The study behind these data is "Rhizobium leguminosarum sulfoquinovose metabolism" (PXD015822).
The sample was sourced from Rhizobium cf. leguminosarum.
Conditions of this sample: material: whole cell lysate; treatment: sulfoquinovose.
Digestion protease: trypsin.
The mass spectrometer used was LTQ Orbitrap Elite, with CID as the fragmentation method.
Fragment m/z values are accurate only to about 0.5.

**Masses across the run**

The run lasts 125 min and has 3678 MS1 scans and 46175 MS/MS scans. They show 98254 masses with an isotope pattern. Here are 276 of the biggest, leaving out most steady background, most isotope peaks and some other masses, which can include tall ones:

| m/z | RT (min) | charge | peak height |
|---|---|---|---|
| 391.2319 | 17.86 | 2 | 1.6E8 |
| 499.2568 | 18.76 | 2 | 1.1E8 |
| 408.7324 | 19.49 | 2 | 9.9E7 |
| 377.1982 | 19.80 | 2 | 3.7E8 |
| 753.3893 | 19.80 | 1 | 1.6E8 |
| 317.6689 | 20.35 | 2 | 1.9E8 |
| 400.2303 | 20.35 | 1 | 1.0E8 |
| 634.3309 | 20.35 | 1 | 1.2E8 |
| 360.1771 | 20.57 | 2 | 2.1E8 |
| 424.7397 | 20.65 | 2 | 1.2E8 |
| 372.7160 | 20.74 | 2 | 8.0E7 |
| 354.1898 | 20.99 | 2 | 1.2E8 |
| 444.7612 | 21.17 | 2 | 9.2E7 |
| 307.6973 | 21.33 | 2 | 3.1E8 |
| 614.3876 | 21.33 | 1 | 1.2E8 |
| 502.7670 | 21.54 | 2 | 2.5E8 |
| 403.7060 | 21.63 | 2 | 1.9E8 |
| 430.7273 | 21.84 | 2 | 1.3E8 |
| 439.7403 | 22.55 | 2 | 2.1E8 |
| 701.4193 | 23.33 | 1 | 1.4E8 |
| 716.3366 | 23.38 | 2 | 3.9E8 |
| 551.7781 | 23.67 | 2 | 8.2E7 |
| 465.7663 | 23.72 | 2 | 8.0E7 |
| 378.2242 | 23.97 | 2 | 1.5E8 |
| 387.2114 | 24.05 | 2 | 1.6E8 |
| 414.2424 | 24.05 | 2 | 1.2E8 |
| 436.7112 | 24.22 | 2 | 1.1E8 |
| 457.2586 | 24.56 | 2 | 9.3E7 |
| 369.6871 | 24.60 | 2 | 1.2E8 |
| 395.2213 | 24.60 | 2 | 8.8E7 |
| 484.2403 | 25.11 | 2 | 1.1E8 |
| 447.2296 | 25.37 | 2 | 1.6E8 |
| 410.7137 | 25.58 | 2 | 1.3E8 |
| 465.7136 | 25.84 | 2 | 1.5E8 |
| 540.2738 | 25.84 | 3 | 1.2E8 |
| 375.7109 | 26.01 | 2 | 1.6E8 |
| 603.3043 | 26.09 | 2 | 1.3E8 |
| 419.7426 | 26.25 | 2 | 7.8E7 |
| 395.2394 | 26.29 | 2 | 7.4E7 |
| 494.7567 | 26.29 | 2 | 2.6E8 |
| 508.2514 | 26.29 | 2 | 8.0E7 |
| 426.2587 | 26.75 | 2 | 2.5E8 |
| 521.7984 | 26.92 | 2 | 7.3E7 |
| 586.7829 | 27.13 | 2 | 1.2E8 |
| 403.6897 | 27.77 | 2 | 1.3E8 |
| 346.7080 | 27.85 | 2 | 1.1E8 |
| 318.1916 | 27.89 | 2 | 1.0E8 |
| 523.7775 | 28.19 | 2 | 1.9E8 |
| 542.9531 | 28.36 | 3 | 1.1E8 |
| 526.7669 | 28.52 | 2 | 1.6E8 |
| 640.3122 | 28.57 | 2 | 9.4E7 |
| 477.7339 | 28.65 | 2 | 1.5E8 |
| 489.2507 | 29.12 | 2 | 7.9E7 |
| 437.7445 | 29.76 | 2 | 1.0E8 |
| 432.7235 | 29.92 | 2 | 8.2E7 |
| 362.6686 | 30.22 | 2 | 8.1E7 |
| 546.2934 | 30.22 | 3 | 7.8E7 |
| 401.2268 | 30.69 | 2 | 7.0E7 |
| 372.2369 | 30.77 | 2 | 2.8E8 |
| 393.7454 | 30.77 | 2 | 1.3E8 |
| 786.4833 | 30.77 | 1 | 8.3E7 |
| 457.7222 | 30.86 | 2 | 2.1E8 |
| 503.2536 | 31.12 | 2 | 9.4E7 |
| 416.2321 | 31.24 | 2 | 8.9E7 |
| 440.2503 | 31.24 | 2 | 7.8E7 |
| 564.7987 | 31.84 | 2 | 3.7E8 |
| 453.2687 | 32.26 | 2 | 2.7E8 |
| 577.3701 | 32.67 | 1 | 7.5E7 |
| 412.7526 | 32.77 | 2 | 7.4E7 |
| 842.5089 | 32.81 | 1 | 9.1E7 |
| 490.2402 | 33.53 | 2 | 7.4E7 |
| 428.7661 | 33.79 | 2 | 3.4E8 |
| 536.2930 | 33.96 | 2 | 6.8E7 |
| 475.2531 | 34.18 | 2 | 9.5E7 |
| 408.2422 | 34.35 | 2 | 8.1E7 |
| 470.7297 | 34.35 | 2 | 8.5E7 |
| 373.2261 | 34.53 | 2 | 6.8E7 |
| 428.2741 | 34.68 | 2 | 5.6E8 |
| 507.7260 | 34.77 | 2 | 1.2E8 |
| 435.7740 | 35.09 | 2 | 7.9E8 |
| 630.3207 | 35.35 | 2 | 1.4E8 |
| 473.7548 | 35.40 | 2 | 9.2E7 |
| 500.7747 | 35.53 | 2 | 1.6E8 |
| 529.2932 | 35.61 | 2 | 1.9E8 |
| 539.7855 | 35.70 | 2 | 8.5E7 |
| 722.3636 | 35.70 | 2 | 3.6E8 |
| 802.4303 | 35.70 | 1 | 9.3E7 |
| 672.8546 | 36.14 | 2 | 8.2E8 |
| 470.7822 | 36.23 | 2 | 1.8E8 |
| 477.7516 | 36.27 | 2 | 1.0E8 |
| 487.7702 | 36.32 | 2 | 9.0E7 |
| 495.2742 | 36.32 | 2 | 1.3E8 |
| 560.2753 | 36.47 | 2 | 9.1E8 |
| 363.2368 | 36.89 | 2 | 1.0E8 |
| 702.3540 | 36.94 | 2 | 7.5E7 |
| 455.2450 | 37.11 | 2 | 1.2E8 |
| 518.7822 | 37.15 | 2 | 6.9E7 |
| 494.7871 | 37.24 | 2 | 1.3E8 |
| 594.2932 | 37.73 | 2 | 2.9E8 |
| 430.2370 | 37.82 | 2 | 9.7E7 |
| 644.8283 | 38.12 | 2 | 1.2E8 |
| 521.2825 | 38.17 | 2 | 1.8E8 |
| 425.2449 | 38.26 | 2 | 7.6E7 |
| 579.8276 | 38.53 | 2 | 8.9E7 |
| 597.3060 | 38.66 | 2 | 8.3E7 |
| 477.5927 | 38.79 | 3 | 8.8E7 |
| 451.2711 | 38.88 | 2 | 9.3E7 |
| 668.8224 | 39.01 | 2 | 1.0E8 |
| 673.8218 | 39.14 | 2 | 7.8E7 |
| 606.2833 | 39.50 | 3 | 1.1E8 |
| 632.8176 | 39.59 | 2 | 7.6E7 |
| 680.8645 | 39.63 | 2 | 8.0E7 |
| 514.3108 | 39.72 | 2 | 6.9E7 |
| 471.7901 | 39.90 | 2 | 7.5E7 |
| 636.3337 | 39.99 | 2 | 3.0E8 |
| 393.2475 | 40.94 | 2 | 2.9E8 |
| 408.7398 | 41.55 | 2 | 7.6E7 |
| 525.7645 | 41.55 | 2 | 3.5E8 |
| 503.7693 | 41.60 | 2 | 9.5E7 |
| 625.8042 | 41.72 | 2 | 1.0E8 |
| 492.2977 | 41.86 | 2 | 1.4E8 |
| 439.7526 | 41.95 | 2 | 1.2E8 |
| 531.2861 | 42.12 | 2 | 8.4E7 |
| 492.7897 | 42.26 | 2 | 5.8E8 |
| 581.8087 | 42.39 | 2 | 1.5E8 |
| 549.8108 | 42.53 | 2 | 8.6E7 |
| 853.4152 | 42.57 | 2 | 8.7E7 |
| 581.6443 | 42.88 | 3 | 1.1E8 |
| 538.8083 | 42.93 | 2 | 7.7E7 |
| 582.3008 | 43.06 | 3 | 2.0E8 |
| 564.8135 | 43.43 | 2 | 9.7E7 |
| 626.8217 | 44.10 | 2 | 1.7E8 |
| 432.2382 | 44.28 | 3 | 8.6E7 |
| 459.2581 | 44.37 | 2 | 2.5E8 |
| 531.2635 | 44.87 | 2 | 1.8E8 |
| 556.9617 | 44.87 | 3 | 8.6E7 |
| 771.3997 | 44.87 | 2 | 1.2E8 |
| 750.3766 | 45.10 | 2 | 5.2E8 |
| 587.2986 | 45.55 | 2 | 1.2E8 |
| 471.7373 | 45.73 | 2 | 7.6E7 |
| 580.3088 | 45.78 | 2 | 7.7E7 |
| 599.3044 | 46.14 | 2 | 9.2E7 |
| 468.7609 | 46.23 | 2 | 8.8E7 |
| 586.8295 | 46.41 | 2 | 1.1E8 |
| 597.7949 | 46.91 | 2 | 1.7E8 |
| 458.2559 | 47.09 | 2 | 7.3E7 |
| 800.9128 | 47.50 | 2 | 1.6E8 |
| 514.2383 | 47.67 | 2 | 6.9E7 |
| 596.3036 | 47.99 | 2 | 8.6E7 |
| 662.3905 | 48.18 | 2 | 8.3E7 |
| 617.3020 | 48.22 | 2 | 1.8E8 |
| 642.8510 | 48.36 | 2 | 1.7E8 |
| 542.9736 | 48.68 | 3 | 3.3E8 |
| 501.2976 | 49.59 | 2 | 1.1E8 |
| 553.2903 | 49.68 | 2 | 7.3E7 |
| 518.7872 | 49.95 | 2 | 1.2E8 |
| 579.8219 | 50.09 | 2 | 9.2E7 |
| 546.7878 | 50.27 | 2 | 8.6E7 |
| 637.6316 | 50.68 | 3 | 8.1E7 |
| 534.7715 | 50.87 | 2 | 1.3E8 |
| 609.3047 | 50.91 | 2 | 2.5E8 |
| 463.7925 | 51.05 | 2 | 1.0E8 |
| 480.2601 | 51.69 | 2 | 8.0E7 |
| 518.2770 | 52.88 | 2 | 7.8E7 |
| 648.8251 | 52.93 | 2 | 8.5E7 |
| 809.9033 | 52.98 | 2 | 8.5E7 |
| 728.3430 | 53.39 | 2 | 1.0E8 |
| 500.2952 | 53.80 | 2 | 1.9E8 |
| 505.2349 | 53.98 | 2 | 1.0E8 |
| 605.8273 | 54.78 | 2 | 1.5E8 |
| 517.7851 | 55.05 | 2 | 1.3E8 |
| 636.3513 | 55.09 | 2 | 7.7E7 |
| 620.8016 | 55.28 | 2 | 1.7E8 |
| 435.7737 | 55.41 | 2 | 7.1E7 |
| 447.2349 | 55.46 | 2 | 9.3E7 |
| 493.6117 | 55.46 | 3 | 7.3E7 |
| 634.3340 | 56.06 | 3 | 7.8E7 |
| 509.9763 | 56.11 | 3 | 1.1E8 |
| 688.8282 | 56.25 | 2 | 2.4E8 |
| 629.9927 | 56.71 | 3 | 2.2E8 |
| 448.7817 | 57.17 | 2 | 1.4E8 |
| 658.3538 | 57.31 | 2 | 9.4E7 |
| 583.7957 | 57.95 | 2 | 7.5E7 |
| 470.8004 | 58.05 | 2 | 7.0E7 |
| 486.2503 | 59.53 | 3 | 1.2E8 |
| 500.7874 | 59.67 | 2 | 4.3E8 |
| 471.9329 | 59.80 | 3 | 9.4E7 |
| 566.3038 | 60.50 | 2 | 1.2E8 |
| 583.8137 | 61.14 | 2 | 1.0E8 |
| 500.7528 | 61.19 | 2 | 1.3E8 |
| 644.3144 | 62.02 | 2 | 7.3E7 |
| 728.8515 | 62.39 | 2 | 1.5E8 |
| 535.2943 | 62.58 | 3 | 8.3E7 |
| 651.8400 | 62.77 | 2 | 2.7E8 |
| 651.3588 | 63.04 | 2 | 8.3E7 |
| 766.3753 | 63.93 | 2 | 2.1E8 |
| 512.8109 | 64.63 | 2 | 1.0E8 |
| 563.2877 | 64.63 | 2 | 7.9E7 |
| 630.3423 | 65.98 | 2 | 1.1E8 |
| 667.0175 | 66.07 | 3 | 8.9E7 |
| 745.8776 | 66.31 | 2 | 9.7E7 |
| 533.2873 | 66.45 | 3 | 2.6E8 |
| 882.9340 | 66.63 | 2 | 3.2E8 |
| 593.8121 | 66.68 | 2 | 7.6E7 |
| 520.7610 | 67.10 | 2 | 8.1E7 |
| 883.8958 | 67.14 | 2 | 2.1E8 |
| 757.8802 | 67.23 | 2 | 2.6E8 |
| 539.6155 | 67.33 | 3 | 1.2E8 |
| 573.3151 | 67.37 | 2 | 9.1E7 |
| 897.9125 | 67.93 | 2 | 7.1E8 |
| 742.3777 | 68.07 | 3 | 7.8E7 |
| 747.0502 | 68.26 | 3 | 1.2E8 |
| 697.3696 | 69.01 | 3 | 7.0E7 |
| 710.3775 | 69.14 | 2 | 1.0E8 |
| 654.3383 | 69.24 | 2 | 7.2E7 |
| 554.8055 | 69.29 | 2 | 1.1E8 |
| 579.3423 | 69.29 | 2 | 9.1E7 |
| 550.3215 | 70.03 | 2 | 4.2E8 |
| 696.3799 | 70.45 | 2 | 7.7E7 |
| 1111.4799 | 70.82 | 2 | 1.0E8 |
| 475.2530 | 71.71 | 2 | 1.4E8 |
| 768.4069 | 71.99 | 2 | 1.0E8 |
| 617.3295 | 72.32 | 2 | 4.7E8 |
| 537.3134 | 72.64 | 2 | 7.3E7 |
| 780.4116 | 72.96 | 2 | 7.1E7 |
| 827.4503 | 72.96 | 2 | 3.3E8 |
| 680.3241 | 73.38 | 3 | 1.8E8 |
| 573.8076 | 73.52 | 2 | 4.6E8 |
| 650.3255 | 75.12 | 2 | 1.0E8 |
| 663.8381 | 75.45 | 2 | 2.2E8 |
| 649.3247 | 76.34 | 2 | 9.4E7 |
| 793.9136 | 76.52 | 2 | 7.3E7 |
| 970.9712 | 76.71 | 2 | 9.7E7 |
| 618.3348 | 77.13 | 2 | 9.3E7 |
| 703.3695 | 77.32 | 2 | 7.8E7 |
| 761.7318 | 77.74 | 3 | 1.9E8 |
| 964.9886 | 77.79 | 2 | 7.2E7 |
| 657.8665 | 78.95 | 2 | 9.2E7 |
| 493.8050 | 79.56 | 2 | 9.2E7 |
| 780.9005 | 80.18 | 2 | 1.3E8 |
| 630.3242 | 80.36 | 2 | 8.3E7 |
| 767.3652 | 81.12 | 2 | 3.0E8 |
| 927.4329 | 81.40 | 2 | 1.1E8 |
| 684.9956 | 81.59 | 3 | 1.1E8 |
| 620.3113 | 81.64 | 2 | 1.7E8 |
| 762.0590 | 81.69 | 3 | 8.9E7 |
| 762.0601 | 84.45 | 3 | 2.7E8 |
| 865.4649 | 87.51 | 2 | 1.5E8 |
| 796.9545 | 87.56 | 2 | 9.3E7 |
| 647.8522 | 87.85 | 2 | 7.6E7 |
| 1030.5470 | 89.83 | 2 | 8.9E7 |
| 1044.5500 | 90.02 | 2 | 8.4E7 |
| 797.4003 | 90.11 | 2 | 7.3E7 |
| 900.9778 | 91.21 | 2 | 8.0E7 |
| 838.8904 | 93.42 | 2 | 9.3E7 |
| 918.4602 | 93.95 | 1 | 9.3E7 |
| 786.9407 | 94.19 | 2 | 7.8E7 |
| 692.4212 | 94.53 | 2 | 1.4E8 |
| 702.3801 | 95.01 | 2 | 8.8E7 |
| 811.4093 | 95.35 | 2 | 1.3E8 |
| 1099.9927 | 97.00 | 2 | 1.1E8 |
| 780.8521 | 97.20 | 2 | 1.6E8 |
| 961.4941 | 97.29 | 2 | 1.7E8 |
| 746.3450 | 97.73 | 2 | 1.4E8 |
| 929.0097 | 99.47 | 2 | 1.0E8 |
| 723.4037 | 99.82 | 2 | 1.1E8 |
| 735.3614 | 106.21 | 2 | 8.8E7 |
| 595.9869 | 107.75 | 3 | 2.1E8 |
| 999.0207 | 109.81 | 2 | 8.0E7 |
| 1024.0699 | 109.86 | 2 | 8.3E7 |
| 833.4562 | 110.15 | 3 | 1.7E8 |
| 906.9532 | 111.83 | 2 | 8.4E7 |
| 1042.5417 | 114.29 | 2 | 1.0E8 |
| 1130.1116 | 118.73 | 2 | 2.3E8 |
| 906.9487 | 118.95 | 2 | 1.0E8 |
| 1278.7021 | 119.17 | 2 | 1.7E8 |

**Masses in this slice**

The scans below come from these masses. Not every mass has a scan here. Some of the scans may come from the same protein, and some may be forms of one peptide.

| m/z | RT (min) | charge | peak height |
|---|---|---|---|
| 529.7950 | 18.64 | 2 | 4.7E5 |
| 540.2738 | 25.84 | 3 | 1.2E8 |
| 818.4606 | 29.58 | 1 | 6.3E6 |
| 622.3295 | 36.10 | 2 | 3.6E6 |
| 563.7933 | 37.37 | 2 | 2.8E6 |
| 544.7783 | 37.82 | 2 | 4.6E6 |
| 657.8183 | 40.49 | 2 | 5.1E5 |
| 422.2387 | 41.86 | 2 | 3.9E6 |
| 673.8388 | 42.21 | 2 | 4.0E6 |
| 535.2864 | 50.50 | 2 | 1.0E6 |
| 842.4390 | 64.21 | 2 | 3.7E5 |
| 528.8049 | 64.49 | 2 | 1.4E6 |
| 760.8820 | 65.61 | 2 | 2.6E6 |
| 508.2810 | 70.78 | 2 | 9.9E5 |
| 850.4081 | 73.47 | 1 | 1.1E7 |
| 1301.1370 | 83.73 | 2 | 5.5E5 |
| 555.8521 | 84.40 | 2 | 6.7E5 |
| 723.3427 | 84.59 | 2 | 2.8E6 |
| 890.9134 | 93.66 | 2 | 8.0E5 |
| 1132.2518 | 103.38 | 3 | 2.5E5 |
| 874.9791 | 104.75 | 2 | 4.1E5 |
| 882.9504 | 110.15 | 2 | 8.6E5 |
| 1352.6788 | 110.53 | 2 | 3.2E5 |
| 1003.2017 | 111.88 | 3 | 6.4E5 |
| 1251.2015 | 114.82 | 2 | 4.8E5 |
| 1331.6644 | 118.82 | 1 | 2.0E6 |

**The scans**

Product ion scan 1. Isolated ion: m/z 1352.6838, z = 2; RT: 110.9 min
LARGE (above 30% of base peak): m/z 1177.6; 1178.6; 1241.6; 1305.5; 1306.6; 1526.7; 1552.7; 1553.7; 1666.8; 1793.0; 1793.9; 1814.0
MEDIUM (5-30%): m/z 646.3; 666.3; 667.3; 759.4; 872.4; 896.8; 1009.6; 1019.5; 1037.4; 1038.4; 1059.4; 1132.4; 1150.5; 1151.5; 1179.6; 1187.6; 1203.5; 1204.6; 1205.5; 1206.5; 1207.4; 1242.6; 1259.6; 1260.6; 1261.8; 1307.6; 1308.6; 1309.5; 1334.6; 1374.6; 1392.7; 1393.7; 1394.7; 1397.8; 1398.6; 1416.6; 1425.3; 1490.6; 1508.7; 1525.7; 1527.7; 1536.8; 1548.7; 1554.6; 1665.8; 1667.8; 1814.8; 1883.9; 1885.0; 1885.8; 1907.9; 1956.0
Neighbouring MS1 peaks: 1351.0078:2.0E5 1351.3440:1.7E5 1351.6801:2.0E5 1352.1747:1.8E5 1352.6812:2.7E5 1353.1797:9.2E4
Hits:
* VEEFAATAAFLC(cam)SQPASYITGSLIR selected as M+2	about even
* VEEFAATAAFLC(cam)SQ(deam)PASYITGSLIR selected as M+1	about even
Source protein: SDR family oxidoreductase (GR204_15710, A0A6P0B670, Rhizobium leguminosarum)
What each peak is, taking the likeliest candidate: y6 = 646.3, y7 = 759.4, b9-H2O = 872.4, y9 = 1009.6, b10-H2O or y19-H2O²⁺ = 1019.5, b10 = 1037.4, b10 iso1 = 1038.4, b11 = 1150.5, y11 = 1177.6, y12 = 1305.5, y13 = 1392.7, b14-NH3 = 1508.7, b14 = 1525.7, y14 = 1552.7, y15 = 1665.8, y17 = 1883.9, y17 iso1 = 1885.0

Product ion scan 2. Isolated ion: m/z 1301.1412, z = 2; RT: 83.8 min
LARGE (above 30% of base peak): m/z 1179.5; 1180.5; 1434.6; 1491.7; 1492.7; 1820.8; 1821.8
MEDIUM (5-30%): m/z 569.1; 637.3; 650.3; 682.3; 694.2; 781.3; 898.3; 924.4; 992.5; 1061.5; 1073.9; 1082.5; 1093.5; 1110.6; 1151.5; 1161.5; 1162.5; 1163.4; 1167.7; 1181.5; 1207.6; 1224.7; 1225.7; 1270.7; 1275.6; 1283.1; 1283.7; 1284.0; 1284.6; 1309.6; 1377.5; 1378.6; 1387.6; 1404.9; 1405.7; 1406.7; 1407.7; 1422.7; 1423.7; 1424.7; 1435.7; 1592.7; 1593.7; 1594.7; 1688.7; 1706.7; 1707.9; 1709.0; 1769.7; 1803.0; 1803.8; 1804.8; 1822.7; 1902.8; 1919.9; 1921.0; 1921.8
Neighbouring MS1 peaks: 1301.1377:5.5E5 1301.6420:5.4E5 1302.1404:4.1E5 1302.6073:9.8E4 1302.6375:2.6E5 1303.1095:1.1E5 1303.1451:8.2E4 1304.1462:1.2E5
Hits:
* LGGLDILVNNTGGPTPGTTEEMTGEK	almost certain
Source protein: SDR family oxidoreductase (GR204_15710, A0A6P0B670, Rhizobium leguminosarum)
What each peak is: b7 = 682.3, y6 = 694.2, b8 = 781.3, y8 = 924.4, b10-NH3 = 992.5, y10 = 1082.5, b11-NH3 = 1093.5, b11 = 1110.6, y11-H2O = 1161.5, b12 = 1167.7, y11 = 1179.5, y11 iso1 = 1180.5, b13 = 1224.7, b13 iso1 = 1225.7, y13 = 1377.5, y13 iso1 = 1378.6, b15-H2O = 1404.9, b15-NH3 = 1405.7, b15-NH3 iso1 = 1406.7, b15 = 1422.7, b15 iso1 = 1423.7, y14 = 1434.6, y14 iso1 = 1435.7, y15 = 1491.7, y15 iso1 = 1492.7, y16 = 1592.7, y16 iso1 = 1593.7, y17-H2O = 1688.7, y17 = 1706.7, y17 iso1 = 1707.9, y18-NH3 = 1803.8, y18-NH3 iso1 = 1804.8, y18 = 1820.8, y18 iso1 = 1821.8, y19-NH3 = 1902.8, y19 = 1919.9, y19 iso1 = 1921.0

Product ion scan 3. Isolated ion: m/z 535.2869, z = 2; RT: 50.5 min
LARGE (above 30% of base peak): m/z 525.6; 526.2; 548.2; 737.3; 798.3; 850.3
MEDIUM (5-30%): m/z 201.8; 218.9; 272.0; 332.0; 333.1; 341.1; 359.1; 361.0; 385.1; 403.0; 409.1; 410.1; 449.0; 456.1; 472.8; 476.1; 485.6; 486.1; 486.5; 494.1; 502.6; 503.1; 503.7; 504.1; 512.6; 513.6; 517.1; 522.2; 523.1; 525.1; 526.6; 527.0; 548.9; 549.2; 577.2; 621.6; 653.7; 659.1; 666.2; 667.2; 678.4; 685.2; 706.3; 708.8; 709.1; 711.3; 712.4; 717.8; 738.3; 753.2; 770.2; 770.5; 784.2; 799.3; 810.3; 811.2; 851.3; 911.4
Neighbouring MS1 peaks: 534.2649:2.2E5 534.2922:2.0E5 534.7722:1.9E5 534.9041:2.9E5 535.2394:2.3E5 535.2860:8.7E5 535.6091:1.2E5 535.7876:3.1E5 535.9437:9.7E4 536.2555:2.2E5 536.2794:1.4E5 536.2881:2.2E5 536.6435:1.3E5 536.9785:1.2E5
Hits:
* TGISYYPLR	almost certain
Source protein: Membrane fusion protein (MFP) family protein (prsE, O05694, Rhizobium leguminosarum)
What each peak is: b3 = 272.0, b4-H2O = 341.1, b4 = 359.1, y3 = 385.1, b5-H2O = 504.1, b5 = 522.2, prec-H2O²⁺ = 526.2, y4 = 548.2, b6 = 685.2, y5 = 711.3, y5 iso1 = 712.4, y6 = 798.3, y6 iso1 = 799.3, y7 = 911.4

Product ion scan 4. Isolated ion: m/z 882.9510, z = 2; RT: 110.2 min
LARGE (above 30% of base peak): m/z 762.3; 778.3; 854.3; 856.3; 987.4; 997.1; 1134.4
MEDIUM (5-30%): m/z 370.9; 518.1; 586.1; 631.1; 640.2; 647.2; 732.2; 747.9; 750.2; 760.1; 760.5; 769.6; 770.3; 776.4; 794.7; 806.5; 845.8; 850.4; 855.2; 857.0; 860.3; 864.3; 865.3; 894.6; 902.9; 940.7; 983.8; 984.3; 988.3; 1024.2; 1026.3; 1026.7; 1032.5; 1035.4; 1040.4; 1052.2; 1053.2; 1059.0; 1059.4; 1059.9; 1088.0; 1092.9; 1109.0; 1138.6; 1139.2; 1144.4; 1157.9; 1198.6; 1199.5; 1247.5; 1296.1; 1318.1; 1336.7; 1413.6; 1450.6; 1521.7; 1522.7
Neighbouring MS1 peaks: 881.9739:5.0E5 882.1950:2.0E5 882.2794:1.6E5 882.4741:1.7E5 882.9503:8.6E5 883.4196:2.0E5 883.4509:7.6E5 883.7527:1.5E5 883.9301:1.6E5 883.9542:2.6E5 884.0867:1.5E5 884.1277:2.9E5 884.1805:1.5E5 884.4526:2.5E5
Hits:
* DIFAALFPC(cam)GSITGAPK	almost certain
Source protein: Para-aminobenzoate synthetase component 1 (GGE66_003069, A0A7W9ZTE5, Rhizobium leguminosarum)
What each peak is: b5 = 518.1, y6 = 586.1, b6 = 631.1, b7 = 778.3, y10 = 987.4, y10 iso1 = 988.3, b9 = 1035.4, y11 = 1134.4, y12 = 1247.5, b14 = 1450.6, b15 = 1521.7, b15 iso1 = 1522.7

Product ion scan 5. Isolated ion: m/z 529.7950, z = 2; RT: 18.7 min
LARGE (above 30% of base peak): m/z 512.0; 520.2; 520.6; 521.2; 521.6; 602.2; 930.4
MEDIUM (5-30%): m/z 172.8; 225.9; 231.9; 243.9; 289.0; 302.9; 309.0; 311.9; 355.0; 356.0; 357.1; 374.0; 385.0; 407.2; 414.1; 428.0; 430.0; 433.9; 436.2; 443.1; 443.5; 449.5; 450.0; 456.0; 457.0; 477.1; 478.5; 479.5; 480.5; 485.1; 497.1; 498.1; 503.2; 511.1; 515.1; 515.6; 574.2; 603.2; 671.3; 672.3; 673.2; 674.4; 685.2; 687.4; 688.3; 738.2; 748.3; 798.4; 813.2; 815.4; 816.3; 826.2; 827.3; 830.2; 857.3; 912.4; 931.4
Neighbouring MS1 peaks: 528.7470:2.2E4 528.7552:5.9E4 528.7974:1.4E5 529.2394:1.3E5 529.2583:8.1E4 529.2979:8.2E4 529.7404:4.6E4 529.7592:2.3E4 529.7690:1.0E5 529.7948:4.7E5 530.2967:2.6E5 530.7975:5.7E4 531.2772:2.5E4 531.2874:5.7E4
Hits:
* KDQLAEQVK	almost certain
Source protein: Membrane fusion protein (MFP) family protein (prsE, O05694, Rhizobium leguminosarum)
What each peak is: b2 = 243.9, b3-NH3 = 355.0, y3-NH3 = 357.1, y3 = 374.0, b4 = 485.1, y4 = 503.2, prec-H2O²⁺ = 520.6, y5 = 574.2, b6 = 685.2, y6 = 687.4, y6 iso1 = 688.3, y7-NH3 = 798.4, b7 = 813.2, y7 = 815.4, y7 iso1 = 816.3, b8 = 912.4, y8 = 930.4, y8 iso1 = 931.4

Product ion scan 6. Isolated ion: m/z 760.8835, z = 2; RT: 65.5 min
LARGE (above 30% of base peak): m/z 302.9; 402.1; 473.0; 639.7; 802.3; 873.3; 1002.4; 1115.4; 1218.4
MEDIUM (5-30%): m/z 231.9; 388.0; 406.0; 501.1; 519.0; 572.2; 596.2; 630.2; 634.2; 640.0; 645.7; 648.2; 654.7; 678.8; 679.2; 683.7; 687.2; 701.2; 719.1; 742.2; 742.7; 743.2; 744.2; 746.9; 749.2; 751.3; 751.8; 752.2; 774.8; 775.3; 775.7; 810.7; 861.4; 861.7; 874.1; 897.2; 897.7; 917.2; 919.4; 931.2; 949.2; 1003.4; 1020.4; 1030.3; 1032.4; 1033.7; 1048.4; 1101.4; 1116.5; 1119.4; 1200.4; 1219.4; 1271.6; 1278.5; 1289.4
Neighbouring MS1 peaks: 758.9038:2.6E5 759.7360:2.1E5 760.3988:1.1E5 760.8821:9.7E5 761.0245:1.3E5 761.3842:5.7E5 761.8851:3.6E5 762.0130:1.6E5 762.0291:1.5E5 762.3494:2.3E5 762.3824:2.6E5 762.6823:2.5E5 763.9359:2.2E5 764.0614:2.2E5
Hits:
* ELYLEADDVAVAGR	almost certain
Source protein: Bax inhibitor-1/YccA family protein (HLI17_23390, A0A7Y2R8H6, Rhizobium laguerreae)
What each peak is: y2 = 231.9, y3 = 302.9, b3-H2O = 388.0, y4 = 402.1, b3 = 406.0, y5 = 473.0, b4-H2O = 501.1, b4 = 519.0, y6 = 572.2, b5-H2O = 630.2, y12²⁺ = 639.7, b5 = 648.2, y7 = 687.2, b6-H2O = 701.2, b6 = 719.1, prec-H2O²⁺ = 751.8, y8 = 802.3, y9 = 873.3, y9 iso1 = 874.1, b8-H2O = 931.2, b8 = 949.2, y10 = 1002.4, y10 iso1 = 1003.4, a9 = 1020.4, b9-H2O = 1030.3, b9 = 1048.4, b10-H2O = 1101.4, y11 = 1115.4, y11 iso1 = 1116.5, b10 = 1119.4, b11-H2O = 1200.4, b11 = 1218.4, b11 iso1 = 1219.4, b12-H2O = 1271.6, y12 = 1278.5, b12 = 1289.4

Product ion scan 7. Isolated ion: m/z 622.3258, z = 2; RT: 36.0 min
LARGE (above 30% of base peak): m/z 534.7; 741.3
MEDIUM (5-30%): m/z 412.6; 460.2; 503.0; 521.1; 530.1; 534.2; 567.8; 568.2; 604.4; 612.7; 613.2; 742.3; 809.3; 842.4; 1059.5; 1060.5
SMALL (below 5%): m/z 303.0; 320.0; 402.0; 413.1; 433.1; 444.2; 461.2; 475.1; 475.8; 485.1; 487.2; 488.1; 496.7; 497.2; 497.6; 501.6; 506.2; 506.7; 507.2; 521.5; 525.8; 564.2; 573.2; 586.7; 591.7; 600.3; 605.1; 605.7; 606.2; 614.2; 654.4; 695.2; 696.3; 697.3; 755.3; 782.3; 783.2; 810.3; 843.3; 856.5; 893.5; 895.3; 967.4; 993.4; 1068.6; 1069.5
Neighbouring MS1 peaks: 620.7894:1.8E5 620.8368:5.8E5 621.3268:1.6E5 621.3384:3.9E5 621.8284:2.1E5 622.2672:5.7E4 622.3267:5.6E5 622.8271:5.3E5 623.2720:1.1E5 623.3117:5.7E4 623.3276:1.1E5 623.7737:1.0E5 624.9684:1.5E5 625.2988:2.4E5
Hits:
* AIGC(cam)TPAEAVVR	almost certain
Source protein: 2-dehydro-3-deoxyglucarate aldolase (A4A59_35935, A0A154IQX2, Rhizobium leguminosarum)
What each peak is: b4 = 402.0, y4 = 444.2, a5 = 475.1, b5-H2O = 485.1, b5 = 503.0, y10-H2O²⁺ = 521.1, y5 = 573.2, b6 = 600.3, prec-H2O²⁺ = 613.2, y7 = 741.3, y7 iso1 = 742.3, b8-H2O = 782.3, y8 = 842.4, y10 = 1059.5, y10 iso1 = 1060.5, b11 = 1069.5

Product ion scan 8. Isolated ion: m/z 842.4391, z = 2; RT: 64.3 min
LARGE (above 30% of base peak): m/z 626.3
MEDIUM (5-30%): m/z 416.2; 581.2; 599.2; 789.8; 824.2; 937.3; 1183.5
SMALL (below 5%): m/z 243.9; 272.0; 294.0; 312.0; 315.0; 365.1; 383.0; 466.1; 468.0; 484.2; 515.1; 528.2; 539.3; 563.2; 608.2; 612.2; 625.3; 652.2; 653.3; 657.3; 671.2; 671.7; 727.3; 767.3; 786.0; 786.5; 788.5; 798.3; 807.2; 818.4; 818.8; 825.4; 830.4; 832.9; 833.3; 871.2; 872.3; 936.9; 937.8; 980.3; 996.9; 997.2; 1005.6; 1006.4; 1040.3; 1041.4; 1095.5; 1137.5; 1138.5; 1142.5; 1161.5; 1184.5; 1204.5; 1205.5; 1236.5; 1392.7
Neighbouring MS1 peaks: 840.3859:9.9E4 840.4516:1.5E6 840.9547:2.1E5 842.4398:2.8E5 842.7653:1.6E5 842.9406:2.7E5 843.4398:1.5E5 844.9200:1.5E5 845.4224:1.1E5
Hits: none found

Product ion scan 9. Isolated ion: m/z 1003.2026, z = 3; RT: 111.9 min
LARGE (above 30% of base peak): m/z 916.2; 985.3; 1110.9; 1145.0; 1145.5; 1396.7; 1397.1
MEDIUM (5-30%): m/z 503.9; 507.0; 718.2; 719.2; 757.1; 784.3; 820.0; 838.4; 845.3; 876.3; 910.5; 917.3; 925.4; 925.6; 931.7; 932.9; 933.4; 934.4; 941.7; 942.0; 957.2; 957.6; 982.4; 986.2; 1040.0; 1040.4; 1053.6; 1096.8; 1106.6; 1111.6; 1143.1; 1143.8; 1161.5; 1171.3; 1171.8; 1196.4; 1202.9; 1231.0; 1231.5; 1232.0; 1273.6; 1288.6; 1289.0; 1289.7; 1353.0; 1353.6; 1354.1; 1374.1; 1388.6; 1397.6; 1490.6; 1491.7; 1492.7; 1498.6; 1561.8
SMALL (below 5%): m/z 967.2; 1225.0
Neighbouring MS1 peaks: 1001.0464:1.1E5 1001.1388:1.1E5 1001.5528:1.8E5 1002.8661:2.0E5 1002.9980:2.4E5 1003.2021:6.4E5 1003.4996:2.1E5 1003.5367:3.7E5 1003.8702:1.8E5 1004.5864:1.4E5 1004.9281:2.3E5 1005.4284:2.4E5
Hits: unidentified

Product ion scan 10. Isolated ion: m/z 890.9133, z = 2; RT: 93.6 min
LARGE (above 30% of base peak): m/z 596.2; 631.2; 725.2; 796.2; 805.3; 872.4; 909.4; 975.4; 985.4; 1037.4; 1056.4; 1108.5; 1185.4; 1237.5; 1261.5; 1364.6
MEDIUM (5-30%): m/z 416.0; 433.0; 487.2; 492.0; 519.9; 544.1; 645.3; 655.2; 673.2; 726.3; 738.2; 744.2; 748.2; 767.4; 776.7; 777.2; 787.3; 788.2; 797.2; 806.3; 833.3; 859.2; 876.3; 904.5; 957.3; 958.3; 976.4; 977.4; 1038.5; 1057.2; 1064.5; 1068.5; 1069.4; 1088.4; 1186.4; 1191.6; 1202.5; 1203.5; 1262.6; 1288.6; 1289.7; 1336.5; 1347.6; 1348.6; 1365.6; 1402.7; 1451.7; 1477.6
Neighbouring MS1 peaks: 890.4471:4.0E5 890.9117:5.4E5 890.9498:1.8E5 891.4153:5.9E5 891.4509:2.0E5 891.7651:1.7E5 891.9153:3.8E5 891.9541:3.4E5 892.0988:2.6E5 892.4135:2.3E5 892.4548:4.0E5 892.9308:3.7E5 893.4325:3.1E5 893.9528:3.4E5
Hits:
* DLTDVEAQIAEYEER	almost certain
Source protein: Membrane fusion protein (MFP) family protein (prsE, O05694, Rhizobium leguminosarum)
What each peak is: y3-NH3 = 416.0, y3 = 433.0, b5 = 544.1, y4 = 596.2, b6-H2O = 655.2, b6 = 673.2, y5 = 725.2, y5 iso1 = 726.3, b7 = 744.2, y13²⁺ = 776.7, y6 = 796.2, y6 iso1 = 797.2, y14²⁺ = 833.3, b8 = 872.4, y7 = 909.4, a9 = 957.3, b9 = 985.4, y8 = 1037.4, y8 iso1 = 1038.5, b10 = 1056.4, b10 iso1 = 1057.2, y9 = 1108.5, b11 = 1185.4, b11 iso1 = 1186.4, y10 = 1237.5, y11 = 1336.5, b12 = 1348.6, y12 = 1451.7, b13 = 1477.6

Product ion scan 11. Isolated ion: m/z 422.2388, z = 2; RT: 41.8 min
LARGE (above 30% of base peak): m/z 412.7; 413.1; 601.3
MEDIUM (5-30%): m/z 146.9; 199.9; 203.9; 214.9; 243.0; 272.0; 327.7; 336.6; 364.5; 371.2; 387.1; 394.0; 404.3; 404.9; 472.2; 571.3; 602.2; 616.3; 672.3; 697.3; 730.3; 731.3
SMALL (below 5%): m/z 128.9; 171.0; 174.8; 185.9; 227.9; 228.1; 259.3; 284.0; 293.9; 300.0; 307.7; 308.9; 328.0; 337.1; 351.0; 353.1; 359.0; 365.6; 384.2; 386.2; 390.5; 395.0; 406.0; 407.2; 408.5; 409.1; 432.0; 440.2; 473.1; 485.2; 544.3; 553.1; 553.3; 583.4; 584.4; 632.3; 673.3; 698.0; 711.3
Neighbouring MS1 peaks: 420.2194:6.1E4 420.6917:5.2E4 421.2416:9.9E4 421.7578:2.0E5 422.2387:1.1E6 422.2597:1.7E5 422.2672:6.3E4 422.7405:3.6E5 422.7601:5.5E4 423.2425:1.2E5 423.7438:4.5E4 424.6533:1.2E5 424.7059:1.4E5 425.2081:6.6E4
Hits:
* KNGATQPK	about even
* LGAELNAR	less likely
Source protein: Cupin domain-containing protein (GUK36_14205, A0A444IKI0, Rhizobium leguminosarum), if the peptide is right
What each peak is, taking the likeliest candidate: b2 = 243.0, a3 = 272.0, b4-H2O = 353.1, b4 = 371.2, prec-H2O²⁺ = 413.1, b5 = 472.2, b5 iso1 = 473.1, y5 = 544.3, y6 = 601.3, y6 iso1 = 602.2, b7 = 697.3

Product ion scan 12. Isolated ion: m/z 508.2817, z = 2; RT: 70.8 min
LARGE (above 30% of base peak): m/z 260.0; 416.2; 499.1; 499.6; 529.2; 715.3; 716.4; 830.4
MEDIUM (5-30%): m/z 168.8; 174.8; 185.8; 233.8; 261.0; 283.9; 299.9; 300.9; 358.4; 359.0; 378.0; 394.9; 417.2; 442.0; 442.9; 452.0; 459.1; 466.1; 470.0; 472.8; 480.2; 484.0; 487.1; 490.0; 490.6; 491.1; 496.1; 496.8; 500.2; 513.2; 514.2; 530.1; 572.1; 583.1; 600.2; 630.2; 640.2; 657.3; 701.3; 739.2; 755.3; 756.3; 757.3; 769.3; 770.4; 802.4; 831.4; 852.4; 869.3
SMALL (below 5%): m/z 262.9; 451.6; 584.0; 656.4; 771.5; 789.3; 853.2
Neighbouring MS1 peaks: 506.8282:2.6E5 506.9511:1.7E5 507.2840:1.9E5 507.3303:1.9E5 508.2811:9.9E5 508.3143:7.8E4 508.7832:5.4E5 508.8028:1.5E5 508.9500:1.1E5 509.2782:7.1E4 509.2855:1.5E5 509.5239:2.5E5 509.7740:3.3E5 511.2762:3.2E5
Hits:
* ANDWLGVLK	almost certain
Source protein: 2-dehydro-3-deoxyglucarate aldolase (A4A59_35935, A0A154IQX2, Rhizobium leguminosarum)
What each peak is: b2 = 185.8, y2 = 260.0, b3-NH3 = 283.9, b3 = 300.9, y3 = 359.0, y4 = 416.2, y4 iso1 = 417.2, a4 = 459.1, b4-NH3 = 470.0, y8²⁺ = 472.8, b4 = 487.1, prec-H2O²⁺ = 499.1, y5 = 529.2, y5 iso1 = 530.1, a5 = 572.1, b5-NH3 = 583.1, b5-NH3 iso1 = 584.0, b5 = 600.2, b6-NH3 = 640.2, b6 = 657.3, y6 = 715.3, b7-NH3 = 739.2, y7 = 830.4, y7 iso1 = 831.4, b8-NH3 = 852.4, b8-NH3 iso1 = 853.2, b8 = 869.3

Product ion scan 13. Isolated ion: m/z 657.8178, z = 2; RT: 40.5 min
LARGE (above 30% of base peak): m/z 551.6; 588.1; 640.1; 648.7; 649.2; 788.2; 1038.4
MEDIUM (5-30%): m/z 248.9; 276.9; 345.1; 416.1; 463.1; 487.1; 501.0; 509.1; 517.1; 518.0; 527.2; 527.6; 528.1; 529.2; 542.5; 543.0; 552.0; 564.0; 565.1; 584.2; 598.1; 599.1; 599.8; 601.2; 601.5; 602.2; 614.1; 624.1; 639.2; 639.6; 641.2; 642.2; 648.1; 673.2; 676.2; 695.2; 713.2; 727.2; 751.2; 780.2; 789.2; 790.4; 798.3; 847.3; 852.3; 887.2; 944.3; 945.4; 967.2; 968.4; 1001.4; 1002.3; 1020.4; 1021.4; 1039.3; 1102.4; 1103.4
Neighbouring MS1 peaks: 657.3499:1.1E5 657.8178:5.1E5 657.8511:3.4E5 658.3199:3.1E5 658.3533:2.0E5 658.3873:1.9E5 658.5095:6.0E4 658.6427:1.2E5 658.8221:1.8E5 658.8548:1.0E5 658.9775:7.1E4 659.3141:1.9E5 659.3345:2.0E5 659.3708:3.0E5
Hits:
* IYADTYAGDGIR	almost certain
Source protein: 3-oxoacyl-ACP reductase (A4U53_30725, A0A179BFT1, Rhizobium leguminosarum)
What each peak is: a2 = 248.9, b2 = 276.9, y3 = 345.1, b4 = 463.1, y5 = 517.1, y5 iso1 = 518.0, b5 = 564.0, y6 = 588.1, y11²⁺ = 601.2, prec-H2O²⁺ = 648.7, b6 = 727.2, y7 = 751.2, b7-H2O = 780.2, b7 = 798.3, y8 = 852.3, y9 = 967.2, y9 iso1 = 968.4, y10-H2O = 1020.4, y10 = 1038.4, y10 iso1 = 1039.3

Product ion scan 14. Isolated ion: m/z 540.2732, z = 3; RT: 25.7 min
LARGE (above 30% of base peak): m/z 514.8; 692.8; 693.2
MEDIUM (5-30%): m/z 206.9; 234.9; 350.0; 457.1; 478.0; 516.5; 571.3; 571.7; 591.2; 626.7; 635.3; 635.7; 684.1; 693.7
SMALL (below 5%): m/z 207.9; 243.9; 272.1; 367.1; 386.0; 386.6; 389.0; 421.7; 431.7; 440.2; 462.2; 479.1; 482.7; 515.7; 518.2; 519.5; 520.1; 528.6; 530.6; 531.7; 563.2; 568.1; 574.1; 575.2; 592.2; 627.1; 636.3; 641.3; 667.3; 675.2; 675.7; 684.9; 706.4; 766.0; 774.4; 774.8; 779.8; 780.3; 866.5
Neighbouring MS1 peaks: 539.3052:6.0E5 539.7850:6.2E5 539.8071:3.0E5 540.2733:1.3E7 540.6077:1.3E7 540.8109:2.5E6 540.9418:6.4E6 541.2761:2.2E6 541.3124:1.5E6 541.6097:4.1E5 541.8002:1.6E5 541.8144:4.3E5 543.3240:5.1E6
Hits: none found

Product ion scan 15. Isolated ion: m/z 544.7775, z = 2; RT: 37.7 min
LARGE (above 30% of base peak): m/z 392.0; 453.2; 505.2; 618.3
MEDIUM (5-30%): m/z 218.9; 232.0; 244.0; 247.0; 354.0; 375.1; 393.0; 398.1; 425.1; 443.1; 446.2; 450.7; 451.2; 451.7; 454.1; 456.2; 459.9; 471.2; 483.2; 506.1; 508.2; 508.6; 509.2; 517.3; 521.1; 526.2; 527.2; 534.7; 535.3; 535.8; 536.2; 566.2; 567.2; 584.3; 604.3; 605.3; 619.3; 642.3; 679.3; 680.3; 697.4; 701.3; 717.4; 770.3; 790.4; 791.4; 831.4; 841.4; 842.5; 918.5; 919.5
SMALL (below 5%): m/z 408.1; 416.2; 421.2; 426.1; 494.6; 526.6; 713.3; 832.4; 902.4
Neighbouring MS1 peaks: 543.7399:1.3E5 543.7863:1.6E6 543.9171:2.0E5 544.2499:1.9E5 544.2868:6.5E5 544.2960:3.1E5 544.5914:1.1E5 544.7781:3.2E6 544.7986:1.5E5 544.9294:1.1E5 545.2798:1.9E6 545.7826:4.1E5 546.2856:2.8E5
Hits:
* EGANVLLC(cam)GR	almost certain
Source protein: SDR family oxidoreductase (GR204_15710, A0A6P0B670, Rhizobium leguminosarum)
What each peak is: y2 = 232.0, b4-H2O = 354.0, y3 = 392.0, y3 iso1 = 393.0, y7²⁺ = 416.2, b5-H2O = 453.2, b5 = 471.2, y4 = 505.2, y4 iso1 = 506.1, prec-H2O²⁺ = 535.8, b6-H2O = 566.2, b6 = 584.3, y5 = 618.3, y5 iso1 = 619.3, b7-H2O = 679.3, b7 = 697.4, y6 = 717.4, y7 = 831.4, y7 iso1 = 832.4, y8 = 902.4

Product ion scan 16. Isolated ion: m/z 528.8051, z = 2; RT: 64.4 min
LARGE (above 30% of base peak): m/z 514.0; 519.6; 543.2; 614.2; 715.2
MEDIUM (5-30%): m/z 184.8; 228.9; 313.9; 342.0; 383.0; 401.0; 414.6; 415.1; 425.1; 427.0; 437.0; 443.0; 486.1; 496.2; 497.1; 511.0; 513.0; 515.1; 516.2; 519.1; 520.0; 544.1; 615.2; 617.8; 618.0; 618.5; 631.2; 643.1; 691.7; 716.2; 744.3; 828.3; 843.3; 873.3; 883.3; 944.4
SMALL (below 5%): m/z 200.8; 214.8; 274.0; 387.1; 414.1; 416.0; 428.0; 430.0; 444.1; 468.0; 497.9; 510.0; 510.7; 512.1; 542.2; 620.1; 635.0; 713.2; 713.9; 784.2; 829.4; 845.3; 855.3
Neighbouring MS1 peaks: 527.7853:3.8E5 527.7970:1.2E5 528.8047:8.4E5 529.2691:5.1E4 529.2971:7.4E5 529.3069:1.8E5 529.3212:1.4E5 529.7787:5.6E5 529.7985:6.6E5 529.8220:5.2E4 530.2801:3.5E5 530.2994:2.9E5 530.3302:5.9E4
Hits:
* LDITAPLTGR	highly likely
Source protein: Membrane fusion protein (MFP) family protein (prsE, O05694, Rhizobium leguminosarum)
What each peak is: b2 = 228.9, a3 = 313.9, b3 = 342.0, y8²⁺ = 414.6, a4 = 415.1, b4-H2O = 425.1, b4 = 443.0, b4 iso1 = 444.1, a5 = 486.1, b5-H2O = 496.2, b5-H2O iso1 = 497.1, b5 = 514.0, b5 iso1 = 515.1, prec-H2O²⁺ = 519.6, y5 = 543.2, y5 iso1 = 544.1, y6 = 614.2, y6 iso1 = 615.2, y7 = 715.2, y7 iso1 = 716.2, y8 = 828.3, y8 iso1 = 829.4

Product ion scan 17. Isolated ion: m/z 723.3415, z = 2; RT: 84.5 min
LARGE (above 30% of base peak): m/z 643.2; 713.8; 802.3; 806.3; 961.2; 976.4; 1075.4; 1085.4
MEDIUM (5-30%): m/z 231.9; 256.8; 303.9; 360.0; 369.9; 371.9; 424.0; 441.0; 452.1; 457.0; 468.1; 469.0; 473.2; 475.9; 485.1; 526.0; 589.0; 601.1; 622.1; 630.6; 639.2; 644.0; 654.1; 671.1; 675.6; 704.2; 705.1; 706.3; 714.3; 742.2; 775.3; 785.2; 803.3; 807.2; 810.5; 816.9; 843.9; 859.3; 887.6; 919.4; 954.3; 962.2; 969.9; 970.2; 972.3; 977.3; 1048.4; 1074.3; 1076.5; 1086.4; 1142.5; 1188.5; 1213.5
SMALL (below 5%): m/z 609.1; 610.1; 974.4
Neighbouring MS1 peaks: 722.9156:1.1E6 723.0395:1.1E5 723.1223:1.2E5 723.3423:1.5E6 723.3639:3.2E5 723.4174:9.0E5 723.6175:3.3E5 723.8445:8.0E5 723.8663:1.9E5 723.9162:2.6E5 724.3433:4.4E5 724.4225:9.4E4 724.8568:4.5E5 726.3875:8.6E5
Hits:
* ANWIWADLGDER	almost certain
Source protein: a variant or close relative of SDR family oxidoreductase (GR204_15710, A0A6P0B670, Rhizobium leguminosarum)
What each peak is: y2 = 303.9, b3 = 371.9, a4 = 457.0, b4-NH3 = 468.1, y4 = 475.9, b4 = 485.1, y5 = 589.0, y10²⁺ = 630.6, a5 = 643.2, b5-NH3 = 654.1, b5 = 671.1, y6 = 704.2, prec-H2O²⁺ = 714.3, b6 = 742.2, y7 = 775.3, y8 = 961.2, y8 iso1 = 962.2, b8 = 970.2, y9 = 1074.3, b10 = 1142.5

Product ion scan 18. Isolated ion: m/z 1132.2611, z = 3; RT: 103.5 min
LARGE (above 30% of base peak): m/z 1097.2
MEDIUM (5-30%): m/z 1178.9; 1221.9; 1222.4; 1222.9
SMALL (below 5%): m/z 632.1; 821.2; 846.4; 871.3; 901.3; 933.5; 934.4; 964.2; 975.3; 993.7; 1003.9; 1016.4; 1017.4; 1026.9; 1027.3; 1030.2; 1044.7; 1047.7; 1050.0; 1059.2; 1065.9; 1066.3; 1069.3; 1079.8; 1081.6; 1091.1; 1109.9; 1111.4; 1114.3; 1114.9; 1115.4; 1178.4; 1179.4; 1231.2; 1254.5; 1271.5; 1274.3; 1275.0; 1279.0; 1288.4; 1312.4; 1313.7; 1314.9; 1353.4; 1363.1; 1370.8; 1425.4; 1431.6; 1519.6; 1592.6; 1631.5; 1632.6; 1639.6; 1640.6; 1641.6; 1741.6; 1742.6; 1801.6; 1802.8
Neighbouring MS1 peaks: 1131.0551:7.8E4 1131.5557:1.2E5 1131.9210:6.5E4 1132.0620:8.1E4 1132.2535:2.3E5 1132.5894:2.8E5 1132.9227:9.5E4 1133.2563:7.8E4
Hits: unidentified

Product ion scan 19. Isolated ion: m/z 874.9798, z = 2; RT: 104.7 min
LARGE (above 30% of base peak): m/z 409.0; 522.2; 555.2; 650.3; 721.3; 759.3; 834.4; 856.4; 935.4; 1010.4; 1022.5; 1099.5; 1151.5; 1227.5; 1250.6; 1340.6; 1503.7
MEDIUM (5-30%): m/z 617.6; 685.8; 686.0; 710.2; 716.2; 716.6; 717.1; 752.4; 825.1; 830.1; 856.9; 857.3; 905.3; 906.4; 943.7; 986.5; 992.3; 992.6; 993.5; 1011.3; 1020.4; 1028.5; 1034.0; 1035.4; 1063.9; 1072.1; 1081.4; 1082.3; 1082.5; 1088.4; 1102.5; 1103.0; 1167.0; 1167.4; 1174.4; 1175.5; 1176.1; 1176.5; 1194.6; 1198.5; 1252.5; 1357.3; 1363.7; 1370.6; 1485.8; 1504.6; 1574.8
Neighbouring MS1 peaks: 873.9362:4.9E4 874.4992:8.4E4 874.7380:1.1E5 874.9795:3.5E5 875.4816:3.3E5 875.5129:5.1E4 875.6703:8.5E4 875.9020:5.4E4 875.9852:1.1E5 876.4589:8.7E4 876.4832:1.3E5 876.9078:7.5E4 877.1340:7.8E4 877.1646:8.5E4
Hits:
* ANLSIVESTLAQLYAR	almost certain
Source protein: Membrane fusion protein (MFP) family protein (prsE, O05694, Rhizobium leguminosarum)
What each peak is: y3 = 409.0, y4 = 522.2, y5 = 650.3, b7-NH3 = 710.2, y6 = 721.3, y7 = 834.4, y8 = 935.4, b10-H2O = 1010.4, b10-H2O iso1 = 1011.3, y9 = 1022.5, b10 = 1028.5, b11 = 1099.5, y10 = 1151.5, b12 = 1227.5, y11 = 1250.6, b13 = 1340.6, y12 = 1363.7, b14-H2O = 1485.8, b14 = 1503.7, b14 iso1 = 1504.6, b15 = 1574.8

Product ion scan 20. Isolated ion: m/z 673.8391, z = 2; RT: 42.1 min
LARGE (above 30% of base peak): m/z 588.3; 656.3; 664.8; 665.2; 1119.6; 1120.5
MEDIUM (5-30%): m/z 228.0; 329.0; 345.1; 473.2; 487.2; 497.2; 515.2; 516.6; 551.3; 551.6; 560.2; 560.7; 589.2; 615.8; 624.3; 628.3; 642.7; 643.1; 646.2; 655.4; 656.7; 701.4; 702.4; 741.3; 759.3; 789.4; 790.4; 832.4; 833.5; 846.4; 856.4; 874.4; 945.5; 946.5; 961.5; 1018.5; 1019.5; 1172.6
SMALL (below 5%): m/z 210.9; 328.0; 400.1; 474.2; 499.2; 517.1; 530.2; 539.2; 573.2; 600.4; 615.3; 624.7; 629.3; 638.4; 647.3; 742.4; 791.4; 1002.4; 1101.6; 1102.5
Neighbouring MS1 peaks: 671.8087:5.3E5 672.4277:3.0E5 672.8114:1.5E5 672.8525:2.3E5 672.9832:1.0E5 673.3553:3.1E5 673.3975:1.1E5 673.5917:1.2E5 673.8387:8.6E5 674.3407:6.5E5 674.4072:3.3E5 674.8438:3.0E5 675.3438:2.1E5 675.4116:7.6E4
Hits:
* VQTGEMIDQGLR	almost certain
Source protein: Bax inhibitor-1/YccA family protein (HLI17_23390, A0A7Y2R8H6, Rhizobium laguerreae)
What each peak is: b2 = 228.0, b3 = 329.0, y3 = 345.1, y4 = 473.2, y4 iso1 = 474.2, a5 = 487.2, b5-H2O = 497.2, b5 = 515.2, y10-H2O²⁺ = 551.3, y10²⁺ = 560.2, y5 = 588.3, y5 iso1 = 589.2, y11²⁺ = 624.3, b6-H2O = 628.3, b6 = 646.2, prec-H2O²⁺ = 664.8, y6 = 701.4, y6 iso1 = 702.4, b7-H2O = 741.3, b7 = 759.3, y7 = 832.4, y7 iso1 = 833.5, a8 = 846.4, b8-H2O = 856.4, b8 = 874.4, y8 = 961.5, b9 = 1002.4, y9 = 1018.5, y9 iso1 = 1019.5, y10-H2O = 1101.6, y10 = 1119.6, y10 iso1 = 1120.5, b11 = 1172.6

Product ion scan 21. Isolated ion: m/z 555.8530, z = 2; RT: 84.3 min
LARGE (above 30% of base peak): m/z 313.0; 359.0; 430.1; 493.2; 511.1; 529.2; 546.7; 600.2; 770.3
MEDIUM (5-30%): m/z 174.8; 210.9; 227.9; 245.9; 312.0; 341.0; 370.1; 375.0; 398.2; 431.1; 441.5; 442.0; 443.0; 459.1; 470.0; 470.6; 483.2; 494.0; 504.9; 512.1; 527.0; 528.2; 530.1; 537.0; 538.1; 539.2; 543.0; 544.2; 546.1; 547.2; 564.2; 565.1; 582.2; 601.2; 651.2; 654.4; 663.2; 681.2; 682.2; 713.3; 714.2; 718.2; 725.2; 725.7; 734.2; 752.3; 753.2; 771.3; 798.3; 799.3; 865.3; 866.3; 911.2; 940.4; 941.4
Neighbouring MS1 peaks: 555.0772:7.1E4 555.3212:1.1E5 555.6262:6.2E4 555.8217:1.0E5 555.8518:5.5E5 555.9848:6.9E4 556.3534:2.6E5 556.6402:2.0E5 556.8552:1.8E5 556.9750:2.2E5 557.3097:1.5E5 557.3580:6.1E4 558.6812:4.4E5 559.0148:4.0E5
Hits:
* GLGLGIAVALAR	almost certain
Source protein: SDR family oxidoreductase (GR204_15710, A0A6P0B670, Rhizobium leguminosarum)
What each peak is: y1 = 174.8, b3-NH3 = 210.9, b3 = 227.9, y2 = 245.9, a4 = 313.0, b4 = 341.0, y3 = 359.0, a5 = 370.1, b5 = 398.2, y4 = 430.1, y4 iso1 = 431.1, y10²⁺ = 470.6, a6 = 483.2, b6-H2O = 493.2, b6-H2O iso1 = 494.0, b6 = 511.1, y5 = 529.2, y5 iso1 = 530.1, prec-H2O²⁺ = 546.7, b7-H2O = 564.2, b7-H2O iso1 = 565.1, b7 = 582.2, y6 = 600.2, y6 iso1 = 601.2, b8-H2O = 663.2, b8 = 681.2, b8 iso1 = 682.2, y7 = 713.3, y7 iso1 = 714.2, b9-H2O = 734.2, b9 = 752.3, y8 = 770.3, y8 iso1 = 771.3, b10 = 865.3, b10 iso1 = 866.3, y10 = 940.4, y10 iso1 = 941.4

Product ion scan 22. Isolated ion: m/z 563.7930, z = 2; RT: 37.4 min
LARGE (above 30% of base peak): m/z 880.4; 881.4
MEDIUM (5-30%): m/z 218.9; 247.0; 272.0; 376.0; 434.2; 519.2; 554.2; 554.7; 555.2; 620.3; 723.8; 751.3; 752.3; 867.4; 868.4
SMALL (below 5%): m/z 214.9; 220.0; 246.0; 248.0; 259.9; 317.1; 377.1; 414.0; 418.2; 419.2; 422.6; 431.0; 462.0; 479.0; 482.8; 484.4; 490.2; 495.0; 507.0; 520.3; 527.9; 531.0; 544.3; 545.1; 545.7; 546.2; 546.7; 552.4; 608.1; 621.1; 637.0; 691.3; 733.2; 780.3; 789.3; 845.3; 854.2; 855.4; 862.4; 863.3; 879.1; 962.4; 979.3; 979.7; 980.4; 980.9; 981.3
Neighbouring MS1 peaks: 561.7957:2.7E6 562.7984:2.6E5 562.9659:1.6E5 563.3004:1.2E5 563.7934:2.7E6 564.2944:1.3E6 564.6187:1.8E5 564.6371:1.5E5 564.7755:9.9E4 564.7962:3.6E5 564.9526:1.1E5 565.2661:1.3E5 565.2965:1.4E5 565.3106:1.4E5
Hits:
* FVEMTTTAVK	almost certain
Source protein: SDR family oxidoreductase (GR204_15710, A0A6P0B670, Rhizobium leguminosarum)
What each peak is: a2 = 218.9, y2 = 246.0, b2 = 247.0, b3 = 376.0, b3 iso1 = 377.1, y4 = 418.2, a4 = 479.0, b4 = 507.0, y5 = 519.2, y5 iso1 = 520.3, prec-H2O²⁺ = 554.7, b5 = 608.1, y6 = 620.3, y6 iso1 = 621.1, b6-H2O = 691.3, y7 = 751.3, y7 iso1 = 752.3, y8-H2O = 862.4, y8 = 880.4, b9 = 980.4

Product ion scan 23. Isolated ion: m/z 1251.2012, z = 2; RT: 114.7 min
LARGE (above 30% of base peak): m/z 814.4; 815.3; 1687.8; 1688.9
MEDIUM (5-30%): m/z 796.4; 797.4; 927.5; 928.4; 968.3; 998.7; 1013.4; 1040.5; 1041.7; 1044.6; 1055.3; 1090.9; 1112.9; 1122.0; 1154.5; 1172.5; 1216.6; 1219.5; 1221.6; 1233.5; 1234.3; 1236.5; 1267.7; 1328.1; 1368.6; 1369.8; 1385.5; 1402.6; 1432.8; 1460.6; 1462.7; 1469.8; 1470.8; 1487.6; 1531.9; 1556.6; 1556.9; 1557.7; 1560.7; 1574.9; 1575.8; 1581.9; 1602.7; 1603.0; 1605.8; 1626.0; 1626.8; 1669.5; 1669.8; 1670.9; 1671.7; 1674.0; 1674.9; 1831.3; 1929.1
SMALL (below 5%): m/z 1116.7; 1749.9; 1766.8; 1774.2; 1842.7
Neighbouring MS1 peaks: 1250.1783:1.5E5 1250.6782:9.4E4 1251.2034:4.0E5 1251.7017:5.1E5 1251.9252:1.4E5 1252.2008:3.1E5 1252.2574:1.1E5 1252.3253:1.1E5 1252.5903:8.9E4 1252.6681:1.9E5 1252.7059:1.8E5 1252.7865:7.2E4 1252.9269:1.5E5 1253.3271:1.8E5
Hits:
* TLASEVAGFGVTTNLLLPGSILTAR	highly likely
Source protein: SDR family oxidoreductase (GR204_15710, A0A6P0B670, Rhizobium leguminosarum)
What each peak is: y8-H2O = 796.4, y8 = 814.4, y8 iso1 = 815.3, y9 = 927.5, y9 iso1 = 928.4, y10 = 1040.5, b13-H2O = 1216.6, y12 = 1267.7, y13 = 1368.6, y14 = 1469.8, b16 = 1574.9, y16 = 1626.0, y16 iso1 = 1626.8, b17-H2O = 1669.8, b17-NH3 = 1670.9, b17-NH3 iso1 = 1671.7, b17 = 1687.8, b17 iso1 = 1688.9, b18-H2O = 1766.8, b20 = 1929.1

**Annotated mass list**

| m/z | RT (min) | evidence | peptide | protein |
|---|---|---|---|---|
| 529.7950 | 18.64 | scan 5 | KDQLAEQVK | prsE |
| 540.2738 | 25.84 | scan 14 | unknown | - |
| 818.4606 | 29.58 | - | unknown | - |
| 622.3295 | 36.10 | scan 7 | AIGC(cam)TPAEAVVR | 2-dehydro-3-deoxyglucarate aldolase (A0A154IQX2) |
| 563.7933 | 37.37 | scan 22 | FVEMTTTAVK | SDR family oxidoreductase (A0A6P0B670) |
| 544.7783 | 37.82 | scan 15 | EGANVLLC(cam)GR | SDR family oxidoreductase (A0A6P0B670) |
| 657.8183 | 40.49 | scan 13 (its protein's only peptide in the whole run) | IYADTYAGDGIR | 3-oxoacyl-ACP reductase (A0A179BFT1) (rests on one peptide) |
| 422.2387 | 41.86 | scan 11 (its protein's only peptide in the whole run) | KNGATQPK (only a guess) | Cupin domain-containing protein (A0A444IKI0), if the peptide is right (rests on one peptide) |
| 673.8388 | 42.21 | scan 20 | VQTGEMIDQGLR | Bax inhibitor-1/YccA family protein (A0A7Y2R8H6) |
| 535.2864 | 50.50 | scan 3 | TGISYYPLR | prsE |
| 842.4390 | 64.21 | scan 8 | unknown | - |
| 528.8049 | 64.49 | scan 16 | LDITAPLTGR | prsE |
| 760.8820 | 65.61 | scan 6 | ELYLEADDVAVAGR | Bax inhibitor-1/YccA family protein (A0A7Y2R8H6) |
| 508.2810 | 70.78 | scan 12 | ANDWLGVLK | 2-dehydro-3-deoxyglucarate aldolase (A0A154IQX2) |
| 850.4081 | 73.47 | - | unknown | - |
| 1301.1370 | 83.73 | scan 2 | LGGLDILVNNTGGPTPGTTEEMTGEK | SDR family oxidoreductase (A0A6P0B670) |
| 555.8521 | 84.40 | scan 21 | GLGLGIAVALAR | SDR family oxidoreductase (A0A6P0B670) |
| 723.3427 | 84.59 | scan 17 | ANWIWADLGDER | a variant or close relative of SDR family oxidoreductase (A0A6P0B670) |
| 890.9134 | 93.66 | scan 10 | DLTDVEAQIAEYEER | prsE |
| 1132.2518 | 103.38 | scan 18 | unknown | - |
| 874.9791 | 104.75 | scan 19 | ANLSIVESTLAQLYAR | prsE |
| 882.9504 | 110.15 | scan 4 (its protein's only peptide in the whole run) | DIFAALFPC(cam)GSITGAPK | Para-aminobenzoate synthetase component 1 (A0A7W9ZTE5) (rests on one peptide) |
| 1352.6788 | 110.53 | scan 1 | VEEFAATAAFLC(cam)SQPASYITGSLIR selected as M+2 (uncertain) | SDR family oxidoreductase (A0A6P0B670) |
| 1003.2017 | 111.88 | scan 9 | unknown | - |
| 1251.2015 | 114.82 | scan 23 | TLASEVAGFGVTTNLLLPGSILTAR | SDR family oxidoreductase (A0A6P0B670) |
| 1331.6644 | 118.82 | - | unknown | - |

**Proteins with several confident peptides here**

- Scans 1, 2, 15, 17, 21, 22 and 23: 7 peptides of SDR family oxidoreductase (GR204_15710, A0A6P0B670, Rhizobium leguminosarum) or of its close relatives.
- Scans 3, 5, 10, 16 and 19: 5 peptides of Membrane fusion protein (MFP) family protein (prsE, O05694, Rhizobium leguminosarum). These scans cover residues 93-108, 166-174, 260-274, 285-294 and 375-383 of its 435 residues.
- Scans 6 and 20: 2 peptides of Bax inhibitor-1/YccA family protein (HLI17_23390, A0A7Y2R8H6, Rhizobium laguerreae). These scans cover residues 11-22 and 201-214 of its 242 residues.
- Scans 7 and 12: 2 peptides of 2-dehydro-3-deoxyglucarate aldolase (A4A59_35935, A0A154IQX2, Rhizobium leguminosarum). These scans cover residues 63-74 and 246-254 of its 267 residues.